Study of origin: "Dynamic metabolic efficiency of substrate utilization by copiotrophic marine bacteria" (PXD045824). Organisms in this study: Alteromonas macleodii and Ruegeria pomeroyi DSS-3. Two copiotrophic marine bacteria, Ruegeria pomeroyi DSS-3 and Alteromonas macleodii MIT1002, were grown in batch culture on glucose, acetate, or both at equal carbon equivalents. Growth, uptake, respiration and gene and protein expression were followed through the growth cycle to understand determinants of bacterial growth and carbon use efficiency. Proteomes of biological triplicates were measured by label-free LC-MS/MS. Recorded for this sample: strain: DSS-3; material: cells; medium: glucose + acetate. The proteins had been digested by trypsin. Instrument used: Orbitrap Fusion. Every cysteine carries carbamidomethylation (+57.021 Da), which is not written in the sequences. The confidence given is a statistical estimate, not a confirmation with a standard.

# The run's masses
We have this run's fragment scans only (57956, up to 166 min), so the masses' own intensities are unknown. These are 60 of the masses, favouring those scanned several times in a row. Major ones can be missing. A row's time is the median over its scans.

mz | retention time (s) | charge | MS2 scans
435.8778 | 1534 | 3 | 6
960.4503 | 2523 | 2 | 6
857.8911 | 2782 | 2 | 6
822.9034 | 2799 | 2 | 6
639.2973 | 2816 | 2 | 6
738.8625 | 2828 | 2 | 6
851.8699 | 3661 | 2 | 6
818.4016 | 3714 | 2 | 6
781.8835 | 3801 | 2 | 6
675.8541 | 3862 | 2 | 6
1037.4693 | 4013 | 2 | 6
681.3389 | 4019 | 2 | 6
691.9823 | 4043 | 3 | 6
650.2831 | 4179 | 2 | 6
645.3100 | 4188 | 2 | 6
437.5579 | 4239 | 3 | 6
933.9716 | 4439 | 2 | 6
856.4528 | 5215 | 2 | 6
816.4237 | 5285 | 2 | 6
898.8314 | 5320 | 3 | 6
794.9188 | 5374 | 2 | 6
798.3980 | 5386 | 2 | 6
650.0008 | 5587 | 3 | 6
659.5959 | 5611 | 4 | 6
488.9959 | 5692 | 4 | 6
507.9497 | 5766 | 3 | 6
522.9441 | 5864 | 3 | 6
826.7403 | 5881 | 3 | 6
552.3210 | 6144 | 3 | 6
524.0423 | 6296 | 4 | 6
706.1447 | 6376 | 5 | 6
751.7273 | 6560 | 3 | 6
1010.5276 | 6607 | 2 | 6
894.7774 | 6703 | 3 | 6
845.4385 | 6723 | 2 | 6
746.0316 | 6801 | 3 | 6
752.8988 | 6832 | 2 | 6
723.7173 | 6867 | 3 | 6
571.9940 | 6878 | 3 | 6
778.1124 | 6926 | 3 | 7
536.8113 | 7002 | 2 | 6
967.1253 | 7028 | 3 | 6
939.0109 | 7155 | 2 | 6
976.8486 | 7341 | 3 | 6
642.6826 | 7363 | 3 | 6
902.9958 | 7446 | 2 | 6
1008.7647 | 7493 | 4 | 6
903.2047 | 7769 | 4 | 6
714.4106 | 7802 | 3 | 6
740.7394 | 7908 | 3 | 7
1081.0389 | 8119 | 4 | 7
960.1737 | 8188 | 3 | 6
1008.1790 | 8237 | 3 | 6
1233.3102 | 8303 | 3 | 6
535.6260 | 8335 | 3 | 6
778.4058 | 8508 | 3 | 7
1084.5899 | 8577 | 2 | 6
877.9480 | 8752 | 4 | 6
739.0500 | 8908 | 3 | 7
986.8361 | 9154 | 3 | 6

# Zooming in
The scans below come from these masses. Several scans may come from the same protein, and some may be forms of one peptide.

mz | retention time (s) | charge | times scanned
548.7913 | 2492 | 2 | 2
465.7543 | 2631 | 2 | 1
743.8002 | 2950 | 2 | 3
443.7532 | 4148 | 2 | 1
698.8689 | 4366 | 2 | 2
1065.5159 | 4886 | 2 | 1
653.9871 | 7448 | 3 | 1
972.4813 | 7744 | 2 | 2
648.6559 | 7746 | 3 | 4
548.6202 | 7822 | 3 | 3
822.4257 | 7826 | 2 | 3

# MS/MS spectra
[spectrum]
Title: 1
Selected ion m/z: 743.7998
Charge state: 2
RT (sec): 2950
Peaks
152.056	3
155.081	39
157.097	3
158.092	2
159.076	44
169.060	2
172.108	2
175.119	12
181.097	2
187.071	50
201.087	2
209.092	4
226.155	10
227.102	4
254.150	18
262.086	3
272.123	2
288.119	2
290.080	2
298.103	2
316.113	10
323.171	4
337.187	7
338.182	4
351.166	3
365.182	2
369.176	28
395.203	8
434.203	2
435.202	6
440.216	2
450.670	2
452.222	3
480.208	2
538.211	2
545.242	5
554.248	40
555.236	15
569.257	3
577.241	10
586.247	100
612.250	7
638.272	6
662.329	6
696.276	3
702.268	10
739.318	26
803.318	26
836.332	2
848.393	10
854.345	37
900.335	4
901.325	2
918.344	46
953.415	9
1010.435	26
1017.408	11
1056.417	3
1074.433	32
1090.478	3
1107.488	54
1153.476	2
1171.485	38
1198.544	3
Proposed sequence: DAEPGVDTM[+15.9949]CGYR
Estimated confidence: very high
Source protein: Helicase, putative (SPO1417, Q5LTJ7)
Annotation: {"y1 +R": 175.119, "y2 +Y": 338.182, "y3 +G": 395.203, "y4 +C": 555.236, "y5 +M[+15.9949]": 702.268, "y6 +T": 803.318, "y7 +D": 918.344, "y8 +V": 1017.408, "y9 +G": 1074.433, "y10 +P": 1171.485, "y10^2": 586.247, "b2 +DA": 187.071, "b3 +E": 316.113, "b6 +PGV": 569.257, "y1-NH3": 158.092, "y4-NH3": 538.211, "y5-CH4SO": 638.272, "y6-CH4SO": 739.318, "y7-CH4SO": 854.345, "y7-H2O": 900.335, "y7-NH3": 901.325, "y7-H2O^2": 450.670, "y8-CH4SO": 953.415, "y9-CH4SO": 1010.435, "y9-H2O": 1056.417, "y10-CH4SO": 1107.488, "y10-H2O": 1153.476, "y10-CH4SO^2": 554.248, "y10-H2O^2": 577.241, "b2-H2O": 169.060, "b3-H2O": 298.103, "a2": 159.076, "a3": 288.119, "int PG": 155.081, "int GV": 157.097, "int AE": 201.087, "int EP-H2O": 209.092, "int EP": 227.102, "int PGV": 254.150, "int GVD": 272.123, "int PGVD": 369.176}

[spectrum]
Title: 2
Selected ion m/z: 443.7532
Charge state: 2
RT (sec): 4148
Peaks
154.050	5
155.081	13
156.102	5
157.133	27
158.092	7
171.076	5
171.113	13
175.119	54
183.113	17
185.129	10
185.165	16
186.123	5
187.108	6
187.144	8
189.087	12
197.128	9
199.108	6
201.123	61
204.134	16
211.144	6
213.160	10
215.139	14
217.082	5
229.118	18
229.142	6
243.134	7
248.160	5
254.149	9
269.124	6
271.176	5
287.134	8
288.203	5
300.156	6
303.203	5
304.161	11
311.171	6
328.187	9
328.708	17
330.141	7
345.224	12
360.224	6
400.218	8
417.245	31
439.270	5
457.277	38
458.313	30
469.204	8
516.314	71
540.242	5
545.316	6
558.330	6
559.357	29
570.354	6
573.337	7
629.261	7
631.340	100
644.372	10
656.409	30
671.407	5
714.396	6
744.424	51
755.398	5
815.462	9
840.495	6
Proposed sequence: AALDVLER
Estimated confidence: very high
Source protein: Peptidase, M48 family (SPO2590, Q5LQA3)
Annotation: {"y1 +R": 175.119, "y2 +E": 304.161, "y3 +L": 417.245, "y4 +V": 516.314, "y5 +D": 631.340, "y6 +L": 744.424, "y7 +A": 815.462, "y1-NH3": 158.092, "y2-NH3": 287.134, "y3-NH3": 400.218, "int ALD": 300.156, "int LDV": 328.187}

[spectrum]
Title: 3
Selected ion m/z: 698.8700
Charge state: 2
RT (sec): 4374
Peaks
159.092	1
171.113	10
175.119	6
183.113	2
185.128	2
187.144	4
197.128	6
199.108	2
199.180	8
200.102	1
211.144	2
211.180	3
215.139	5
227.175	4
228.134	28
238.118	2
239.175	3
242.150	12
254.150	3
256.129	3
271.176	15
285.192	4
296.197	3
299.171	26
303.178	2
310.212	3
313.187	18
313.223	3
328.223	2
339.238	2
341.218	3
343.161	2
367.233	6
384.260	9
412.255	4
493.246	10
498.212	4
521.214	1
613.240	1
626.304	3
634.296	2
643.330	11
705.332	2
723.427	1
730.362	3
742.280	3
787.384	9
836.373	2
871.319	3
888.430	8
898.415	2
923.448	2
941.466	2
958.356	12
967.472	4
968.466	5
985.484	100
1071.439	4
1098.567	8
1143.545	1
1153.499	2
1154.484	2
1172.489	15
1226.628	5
Proposed sequence: AVGALPTGSPGWQR
Estimated confidence: very high
Source protein: Peptidase, M48 family (SPO2590, Q5LQA3)
Annotation: {"y1 +R": 175.119, "y2 +Q": 303.178, "y5 +PGW": 643.330, "y6 +S": 730.362, "y7 +G": 787.384, "y8 +T": 888.430, "y9 +P": 985.484, "y9^2": 493.246, "y10 +L": 1098.567, "y12 +GA": 1226.628, "b2 +AV": 171.113, "b3 +G": 228.134, "b4 +A": 299.171, "b5 +L": 412.255, "y5-NH3": 626.304, "y9-H2O": 967.472, "y9-NH3": 968.466, "a4": 271.176, "a5": 384.260, "int AL": 185.128, "int PT": 199.108, "int LP": 211.144, "int PTG-H2O": 238.118, "int GAL": 242.150, "int PTG": 256.129, "int VGAL": 341.218, "int PTGS": 343.161, "W immonium": 159.092}
Apparently also in the isolation window: IITLSEEDCYR [z=2] - b2 227.175, b3 328.223, y3 498.212, y4 613.240, y5 742.280, y6 871.319, y7 958.356, y8 1071.439, y9 1172.489

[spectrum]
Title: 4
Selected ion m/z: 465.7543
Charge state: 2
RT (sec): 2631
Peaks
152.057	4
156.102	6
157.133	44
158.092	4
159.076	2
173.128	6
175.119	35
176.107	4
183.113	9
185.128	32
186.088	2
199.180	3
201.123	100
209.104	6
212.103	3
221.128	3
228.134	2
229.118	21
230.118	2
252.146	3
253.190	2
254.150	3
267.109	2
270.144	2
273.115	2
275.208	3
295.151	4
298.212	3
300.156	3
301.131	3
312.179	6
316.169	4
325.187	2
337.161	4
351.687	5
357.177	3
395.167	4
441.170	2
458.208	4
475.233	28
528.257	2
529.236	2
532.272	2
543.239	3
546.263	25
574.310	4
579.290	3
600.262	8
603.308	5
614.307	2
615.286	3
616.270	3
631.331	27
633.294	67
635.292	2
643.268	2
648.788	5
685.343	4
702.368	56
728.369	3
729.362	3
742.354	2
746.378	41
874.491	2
Proposed sequence: ALLSAGQDR
Estimated confidence: very high
Source protein: Peptidase, M48 family (SPO2590, Q5LQA3)
Annotation: {"y1 +R": 175.119, "y5": 546.263, "y6 +S": 633.294, "y7 +L": 746.378, "b2 +AL": 185.128, "b3 +L": 298.212, "y1-NH3": 158.092, "y5-H2O": 528.257, "y5-NH3": 529.236, "y6-H2O": 615.286, "y6-NH3": 616.270, "y7-H2O": 728.369, "a2": 157.133, "int SA": 159.076, "int LS-CO": 173.128, "int LS-H2O": 183.113, "int GQ": 186.088, "int LS": 201.123}
Apparently also in the isolation window: DIAGVYHR [z=2] - b2 229.118, b3 300.156, y2 312.179, b4 357.177, y4 574.310, y5 631.331, y6 702.368

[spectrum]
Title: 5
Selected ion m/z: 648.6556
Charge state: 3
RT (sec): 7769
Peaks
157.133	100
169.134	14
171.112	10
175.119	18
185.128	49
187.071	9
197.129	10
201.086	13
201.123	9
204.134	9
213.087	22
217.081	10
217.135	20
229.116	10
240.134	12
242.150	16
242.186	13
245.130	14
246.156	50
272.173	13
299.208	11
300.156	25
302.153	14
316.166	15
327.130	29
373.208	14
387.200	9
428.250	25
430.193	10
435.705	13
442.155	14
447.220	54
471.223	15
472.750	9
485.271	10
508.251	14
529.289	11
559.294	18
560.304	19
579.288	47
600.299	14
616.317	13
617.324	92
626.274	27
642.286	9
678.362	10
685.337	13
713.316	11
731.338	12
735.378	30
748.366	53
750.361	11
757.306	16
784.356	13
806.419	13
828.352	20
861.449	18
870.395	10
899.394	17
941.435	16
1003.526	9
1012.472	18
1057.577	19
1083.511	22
Proposed sequence: AIDPDNPFAAALMGLKEGN
Estimated confidence: very high
Source protein: Helicase, putative (SPO1417, Q5LTJ7)
Annotation: {"y4": 447.220, "y5 +L": 560.304, "y6 +G": 617.324, "y7 +M": 748.366, "y8 +L": 861.449, "y10 +AA": 1003.526, "b2 +AI": 185.128, "b3 +D": 300.156, "b6 +PDN": 626.274, "b8 +PF": 870.395, "b9 +A": 941.435, "b10 +A": 1012.472, "b11 +A": 1083.511, "y4-NH3": 430.193, "y6-NH3": 600.299, "y7-NH3": 731.338, "a2": 157.133, "int GL": 171.112, "int EG": 187.071, "int ID-CO": 201.123, "int DP": 213.087, "int PF-CO": 217.135, "int ID": 229.116, "int LK": 242.186, "int PF": 245.130, "int GLK": 299.208, "int LMG": 302.153, "int PFA": 316.166, "int PDN": 327.130, "int PFAA": 387.200, "int GLKE": 428.250, "int DPDN": 442.155, "int PDNPFA": 642.286}
Apparently also in the isolation window: LQFDMSAETDAGVAFDAR [z=3] - y1 175.119, b2 242.150, y2 246.156, y4 508.251, y5 579.288, y7 735.378, y8 806.419

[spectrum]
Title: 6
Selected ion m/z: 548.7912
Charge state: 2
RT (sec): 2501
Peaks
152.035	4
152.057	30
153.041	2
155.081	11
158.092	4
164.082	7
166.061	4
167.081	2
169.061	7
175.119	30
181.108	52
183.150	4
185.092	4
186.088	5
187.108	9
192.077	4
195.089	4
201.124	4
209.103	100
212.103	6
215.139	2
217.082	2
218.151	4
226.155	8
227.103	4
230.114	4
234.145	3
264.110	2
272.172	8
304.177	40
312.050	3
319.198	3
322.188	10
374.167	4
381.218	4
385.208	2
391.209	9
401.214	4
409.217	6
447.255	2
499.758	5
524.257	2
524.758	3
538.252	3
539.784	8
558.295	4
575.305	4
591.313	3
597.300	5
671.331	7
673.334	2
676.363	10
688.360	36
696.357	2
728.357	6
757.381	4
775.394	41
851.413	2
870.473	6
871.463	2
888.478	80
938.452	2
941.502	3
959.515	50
Proposed sequence: HALSPSLSER
Estimated confidence: very high
Source protein: Smr domain protein (SPO3884, Q5LLN8)
Annotation: {"y1 +R": 175.119, "y5": 591.313, "y6 +P": 688.360, "y7 +S": 775.394, "y8 +L": 888.478, "y9 +A": 959.515, "b2 +HA": 209.103, "b3 +L": 322.188, "b4 +S": 409.217, "y1-NH3": 158.092, "y3-NH3": 374.167, "y6-NH3": 671.331, "y7-H2O": 757.381, "y8-H2O": 870.473, "y9-H2O": 941.502, "b3-H2O": 304.177, "b4-H2O": 391.209, "a2": 181.108, "p-H2O^2": 539.784, "int SP-H2O": 167.081, "int SP": 185.092, "int LS": 201.124, "int SE": 217.082, "int LSPS": 385.208}

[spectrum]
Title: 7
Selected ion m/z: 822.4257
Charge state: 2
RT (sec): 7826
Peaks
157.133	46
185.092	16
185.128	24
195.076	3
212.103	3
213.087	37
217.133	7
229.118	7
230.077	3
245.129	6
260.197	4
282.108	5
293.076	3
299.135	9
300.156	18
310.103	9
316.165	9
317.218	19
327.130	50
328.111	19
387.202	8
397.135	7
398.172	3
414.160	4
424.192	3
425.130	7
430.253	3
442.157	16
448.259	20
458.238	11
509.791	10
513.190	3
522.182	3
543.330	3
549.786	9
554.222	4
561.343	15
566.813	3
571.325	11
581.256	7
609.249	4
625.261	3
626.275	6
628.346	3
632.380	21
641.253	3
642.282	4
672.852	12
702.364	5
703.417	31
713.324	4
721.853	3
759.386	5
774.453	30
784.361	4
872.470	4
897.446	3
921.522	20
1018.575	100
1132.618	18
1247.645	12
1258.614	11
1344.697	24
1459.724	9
Against scan 5, this peptide measures about 300.11 Da lighter. Recurring here: that scan's b2, b3 and b6. Moved by the same mass: that scan's y5 to 260.197 (y2 here), y6 to 317.218 (y3 here), y7 to 448.259 (y4 here), y8 to 561.343 (y5 here), y10 to 703.417 (y7 here).
Proposed sequence: AIDPDNPFAAALMGLK
Estimated confidence: very high
Source protein: Helicase, putative (SPO1417, Q5LTJ7)
Annotation: {"y2 +LK": 260.197, "y3 +G": 317.218, "y4 +M": 448.259, "y5 +L": 561.343, "y6 +A": 632.380, "y7 +A": 703.417, "y8 +A": 774.453, "y9 +F": 921.522, "y10 +P": 1018.575, "y10^2": 509.791, "y11 +N": 1132.618, "y11^2": 566.813, "y12 +D": 1247.645, "y13 +P": 1344.697, "y13^2": 672.852, "y14 +D": 1459.724, "b2 +AI": 185.128, "b3 +D": 300.156, "b6 +PDN": 626.275, "y14-NH3^2": 721.853, "b6-NH3": 609.249, "a2": 157.133, "int DP-CO": 185.092, "int NP": 212.103, "int DP": 213.087, "int PF-CO": 217.133, "int ID": 229.118, "int DN": 230.077, "int PF": 245.129, "int PFA": 316.165, "int PDN": 327.130, "int DPD": 328.111, "int PFAA": 387.202, "int DPDN": 442.157, "int PFAAA": 458.238, "int PFAAAL": 571.325}

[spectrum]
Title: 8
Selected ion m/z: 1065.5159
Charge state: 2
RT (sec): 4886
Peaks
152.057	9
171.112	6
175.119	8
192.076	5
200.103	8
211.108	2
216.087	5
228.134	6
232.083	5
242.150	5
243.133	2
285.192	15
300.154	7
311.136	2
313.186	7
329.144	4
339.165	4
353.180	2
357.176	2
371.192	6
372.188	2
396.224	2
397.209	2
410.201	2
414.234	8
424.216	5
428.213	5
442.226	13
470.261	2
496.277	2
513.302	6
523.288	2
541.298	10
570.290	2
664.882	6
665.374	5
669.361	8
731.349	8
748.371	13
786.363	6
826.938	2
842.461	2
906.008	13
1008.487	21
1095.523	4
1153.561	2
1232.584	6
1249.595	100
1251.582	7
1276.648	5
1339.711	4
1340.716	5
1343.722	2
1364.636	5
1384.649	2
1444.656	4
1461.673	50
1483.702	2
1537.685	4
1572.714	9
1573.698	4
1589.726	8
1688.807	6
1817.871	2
Proposed sequence: AAGIEVQPDPGSPYPNGSFAR
Estimated confidence: very high
Source protein: Glyoxalase family protein (SPO0721, Q5LVI0)
Annotation: {"y1 +R": 175.119, "y7": 748.371, "y9 +PY": 1008.487, "y10 +S": 1095.523, "y12 +PG": 1249.595, "y13 +D": 1364.636, "y14 +P": 1461.673, "y14^2": 731.349, "y15 +Q": 1589.726, "y16 +V": 1688.807, "y17 +E": 1817.871, "b3 +AAG": 200.103, "b4 +I": 313.186, "b5 +E": 442.226, "b6 +V": 541.298, "b7 +Q": 669.361, "y12-NH3": 1232.584, "y14-NH3": 1444.656, "y15-NH3": 1572.714, "y15-H2O^2": 786.363, "b5-H2O": 424.216, "b6-H2O": 523.288, "a4": 285.192, "a5": 414.234, "a6": 513.302, "int GI": 171.112, "int VQ": 228.134, "int AGI": 242.150, "int IE": 243.133, "int GIE": 300.154, "int PGSP": 339.165, "int EVQ": 357.176, "int AGIE": 371.192, "int IEVQ": 470.261}

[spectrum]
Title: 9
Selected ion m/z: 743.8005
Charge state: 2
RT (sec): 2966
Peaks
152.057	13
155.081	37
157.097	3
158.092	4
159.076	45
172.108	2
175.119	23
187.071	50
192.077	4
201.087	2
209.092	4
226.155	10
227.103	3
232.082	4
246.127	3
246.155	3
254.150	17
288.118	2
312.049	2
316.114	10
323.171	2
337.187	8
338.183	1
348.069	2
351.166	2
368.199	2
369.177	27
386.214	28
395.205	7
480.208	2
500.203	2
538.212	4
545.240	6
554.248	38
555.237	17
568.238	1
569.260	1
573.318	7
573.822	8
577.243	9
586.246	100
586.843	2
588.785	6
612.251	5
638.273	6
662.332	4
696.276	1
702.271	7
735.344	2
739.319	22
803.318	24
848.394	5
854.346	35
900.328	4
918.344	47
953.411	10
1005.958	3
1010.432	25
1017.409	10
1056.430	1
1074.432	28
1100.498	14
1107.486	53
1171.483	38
Same precursor as scan 1 and at about the same time. Shared peaks include scan 1's y4, y5, y6, y7, y8, y9, y10 and y10^2.
Proposed sequence: DAEPGVDTM[+15.9949]CGYR
Estimated confidence: very high
Source protein: Helicase, putative (SPO1417, Q5LTJ7)
Annotation: {"y1 +R": 175.119, "y2 +Y": 338.183, "y3 +G": 395.205, "y4 +C": 555.237, "y5 +M[+15.9949]": 702.271, "y6 +T": 803.318, "y7 +D": 918.344, "y8 +V": 1017.409, "y9 +G": 1074.432, "y10 +P": 1171.483, "y10^2": 586.246, "b2 +DA": 187.071, "b3 +E": 316.114, "b6 +PGV": 569.260, "y1-NH3": 158.092, "y4-NH3": 538.212, "y5-CH4SO": 638.273, "y6-CH4SO": 739.319, "y7-CH4SO": 854.346, "y7-H2O": 900.328, "y8-CH4SO": 953.411, "y8-H2O^2": 500.203, "y9-CH4SO": 1010.432, "y9-H2O": 1056.430, "y10-CH4SO": 1107.486, "y10-CH4SO^2": 554.248, "y10-H2O^2": 577.243, "a2": 159.076, "a3": 288.118, "int PG": 155.081, "int GV": 157.097, "int AE": 201.087, "int EP-H2O": 209.092, "int EP": 227.103, "int PGV": 254.150, "int PGVD": 369.177}

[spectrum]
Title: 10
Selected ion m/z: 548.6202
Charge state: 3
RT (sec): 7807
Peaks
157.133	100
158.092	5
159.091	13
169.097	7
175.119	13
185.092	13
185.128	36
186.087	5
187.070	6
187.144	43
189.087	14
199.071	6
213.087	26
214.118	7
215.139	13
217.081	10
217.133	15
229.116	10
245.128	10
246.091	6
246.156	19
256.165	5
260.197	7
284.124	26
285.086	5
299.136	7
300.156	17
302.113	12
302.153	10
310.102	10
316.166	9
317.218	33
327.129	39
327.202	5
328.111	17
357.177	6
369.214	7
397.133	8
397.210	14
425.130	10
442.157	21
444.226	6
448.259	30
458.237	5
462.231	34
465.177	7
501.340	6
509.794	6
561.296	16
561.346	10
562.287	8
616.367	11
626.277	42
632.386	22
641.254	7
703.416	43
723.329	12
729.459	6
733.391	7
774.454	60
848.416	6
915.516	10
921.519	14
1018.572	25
The same neutral mass as scan 7, at another charge and at about the same time. Shared peaks include that scan's y4, y5, y6, y7, y8, y9, y10 and y10^2.
Proposed sequence: AIDPDNPFAAALMGLK
Estimated confidence: very high
Source protein: Helicase, putative (SPO1417, Q5LTJ7)
Annotation: {"y2 +LK": 260.197, "y3 +G": 317.218, "y4 +M": 448.259, "y5 +L": 561.346, "y6 +A": 632.386, "y7 +A": 703.416, "y8 +A": 774.454, "y9 +F": 921.519, "y10 +P": 1018.572, "y10^2": 509.794, "b2 +AI": 185.128, "b3 +D": 300.156, "b4 +P": 397.210, "b6 +DN": 626.277, "b7 +P": 723.329, "a2": 157.133, "a4": 369.214, "int DP-CO": 185.092, "int DP": 213.087, "int AAA": 214.118, "int PF-CO": 217.133, "int ID": 229.116, "int PF": 245.128, "int AAL": 256.165, "int LMG": 302.153, "int PFA": 316.166, "int PDN": 327.129, "int AAAL": 327.202, "int DPD": 328.111, "int DPDN": 442.157, "int PFAAA": 458.237}

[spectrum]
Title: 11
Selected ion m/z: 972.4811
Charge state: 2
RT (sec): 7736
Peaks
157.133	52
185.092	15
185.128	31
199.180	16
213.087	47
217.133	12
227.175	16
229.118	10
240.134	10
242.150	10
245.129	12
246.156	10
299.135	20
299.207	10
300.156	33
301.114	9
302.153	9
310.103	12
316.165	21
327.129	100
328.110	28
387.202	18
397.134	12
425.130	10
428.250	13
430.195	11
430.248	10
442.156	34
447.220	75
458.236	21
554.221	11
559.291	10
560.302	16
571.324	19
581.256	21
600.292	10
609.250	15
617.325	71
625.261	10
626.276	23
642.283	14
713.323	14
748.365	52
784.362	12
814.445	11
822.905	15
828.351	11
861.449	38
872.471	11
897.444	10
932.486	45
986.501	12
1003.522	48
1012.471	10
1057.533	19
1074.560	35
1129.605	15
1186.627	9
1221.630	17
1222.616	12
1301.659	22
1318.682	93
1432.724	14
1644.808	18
The same neutral mass as scan 5, in a different charge state. Shared peaks include scan 5's b6, b10, y4, y5, y6, y7, y8 and y10.
Proposed sequence: AIDPDNPFAAALMGLKEGN
Estimated confidence: very high
Source protein: Helicase, putative (SPO1417, Q5LTJ7)
Annotation: {"y4": 447.220, "y5 +L": 560.302, "y6 +G": 617.325, "y7 +M": 748.365, "y8 +L": 861.449, "y9 +A": 932.486, "y10 +A": 1003.522, "y11 +A": 1074.560, "y12 +F": 1221.630, "y13 +P": 1318.682, "y14 +N": 1432.724, "y16 +PD": 1644.808, "y16^2": 822.905, "b2 +AI": 185.128, "b3 +D": 300.156, "b6 +PDN": 626.276, "b10": 1012.471, "y3-H2O": 301.114, "y4-NH3": 430.195, "y6-NH3": 600.292, "y9-NH3^2": 458.236, "y10-NH3": 986.501, "y11-NH3": 1057.533, "y13-NH3": 1301.659, "b6-NH3": 609.250, "b18-H2O^2": 897.444, "a2": 157.133, "int DP-CO": 185.092, "int DP": 213.087, "int PF-CO": 217.133, "int ID": 229.118, "int PF": 245.129, "int GLK": 299.207, "int LMG": 302.153, "int PFA": 316.165, "int PDN": 327.129, "int PFAA": 387.202, "int GLKE": 428.250, "int MGLK": 430.248, "int DPDN": 442.156, "int PFAAAL": 571.324, "int PDNPFA": 642.283}

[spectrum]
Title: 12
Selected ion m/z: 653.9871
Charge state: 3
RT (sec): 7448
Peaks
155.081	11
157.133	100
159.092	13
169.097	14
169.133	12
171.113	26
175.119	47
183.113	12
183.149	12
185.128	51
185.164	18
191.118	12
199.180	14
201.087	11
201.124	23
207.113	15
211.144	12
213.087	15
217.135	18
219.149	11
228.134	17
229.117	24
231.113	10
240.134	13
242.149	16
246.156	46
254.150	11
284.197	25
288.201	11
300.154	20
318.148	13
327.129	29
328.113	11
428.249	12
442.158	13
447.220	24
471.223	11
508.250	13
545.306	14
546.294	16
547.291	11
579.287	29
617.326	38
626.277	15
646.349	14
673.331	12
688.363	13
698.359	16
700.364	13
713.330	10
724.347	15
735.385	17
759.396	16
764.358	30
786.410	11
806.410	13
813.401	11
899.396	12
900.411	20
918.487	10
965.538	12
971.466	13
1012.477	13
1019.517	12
Against scan 11, this peptide measures about 15.99 Da heavier. Recurring here: that scan's b2, b3, b6, b10, y4 and y6. Shifted by that mass: that scan's y7 to 764.358, y10 to 1019.517.
Proposed sequence: AIDPDNPFAAALM[+15.9949]GLKEGN
Estimated confidence: high
Source protein: Helicase, putative (SPO1417, Q5LTJ7)
Annotation: {"y4": 447.220, "y6 +GL": 617.326, "y7 +M[+15.9949]": 764.358, "y10 +AAL": 1019.517, "b2 +AI": 185.128, "b3 +D": 300.154, "b6 +PDN": 626.277, "b10": 1012.477, "y7-CH4SO": 700.364, "a2": 157.133, "int LM[+15.9949]G": 318.148, "int PDN": 327.129, "int DPD": 328.113, "int GLKE": 428.249, "int DPDN": 442.158}

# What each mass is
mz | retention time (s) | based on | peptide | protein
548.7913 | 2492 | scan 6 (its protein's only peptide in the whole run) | HALSPSLSER | Smr domain protein (Q5LLN8) (rests on one peptide)
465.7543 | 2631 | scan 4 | ALLSAGQDR | Peptidase, M48 family (Q5LQA3)
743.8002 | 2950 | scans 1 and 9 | DAEPGVDTM[+15.9949]CGYR | Helicase, putative (Q5LTJ7)
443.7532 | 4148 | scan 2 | AALDVLER | Peptidase, M48 family (Q5LQA3)
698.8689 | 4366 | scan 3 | AVGALPTGSPGWQR | Peptidase, M48 family (Q5LQA3)
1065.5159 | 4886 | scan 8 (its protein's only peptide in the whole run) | AAGIEVQPDPGSPYPNGSFAR | Glyoxalase family protein (Q5LVI0) (rests on one peptide)
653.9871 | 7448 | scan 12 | AIDPDNPFAAALM[+15.9949]GLKEGN | Helicase, putative (Q5LTJ7)
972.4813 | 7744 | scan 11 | AIDPDNPFAAALMGLKEGN | Helicase, putative (Q5LTJ7)
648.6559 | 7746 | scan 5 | AIDPDNPFAAALMGLKEGN | Helicase, putative (Q5LTJ7)
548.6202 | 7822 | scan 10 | AIDPDNPFAAALMGLK | Helicase, putative (Q5LTJ7)
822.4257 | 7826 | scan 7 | AIDPDNPFAAALMGLK | Helicase, putative (Q5LTJ7)

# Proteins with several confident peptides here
- Scans 1, 5, 7, 9, 10, 11 and 12: 3 peptides of Helicase, putative (SPO1417, Q5LTJ7). These scans cover residues 716-728 and 941-959 of its 959 residues.
- Scans 2, 3 and 4: 3 peptides of Peptidase, M48 family (SPO2590, Q5LQA3). These scans cover residues 352-368 and 420-433 of its 449 residues.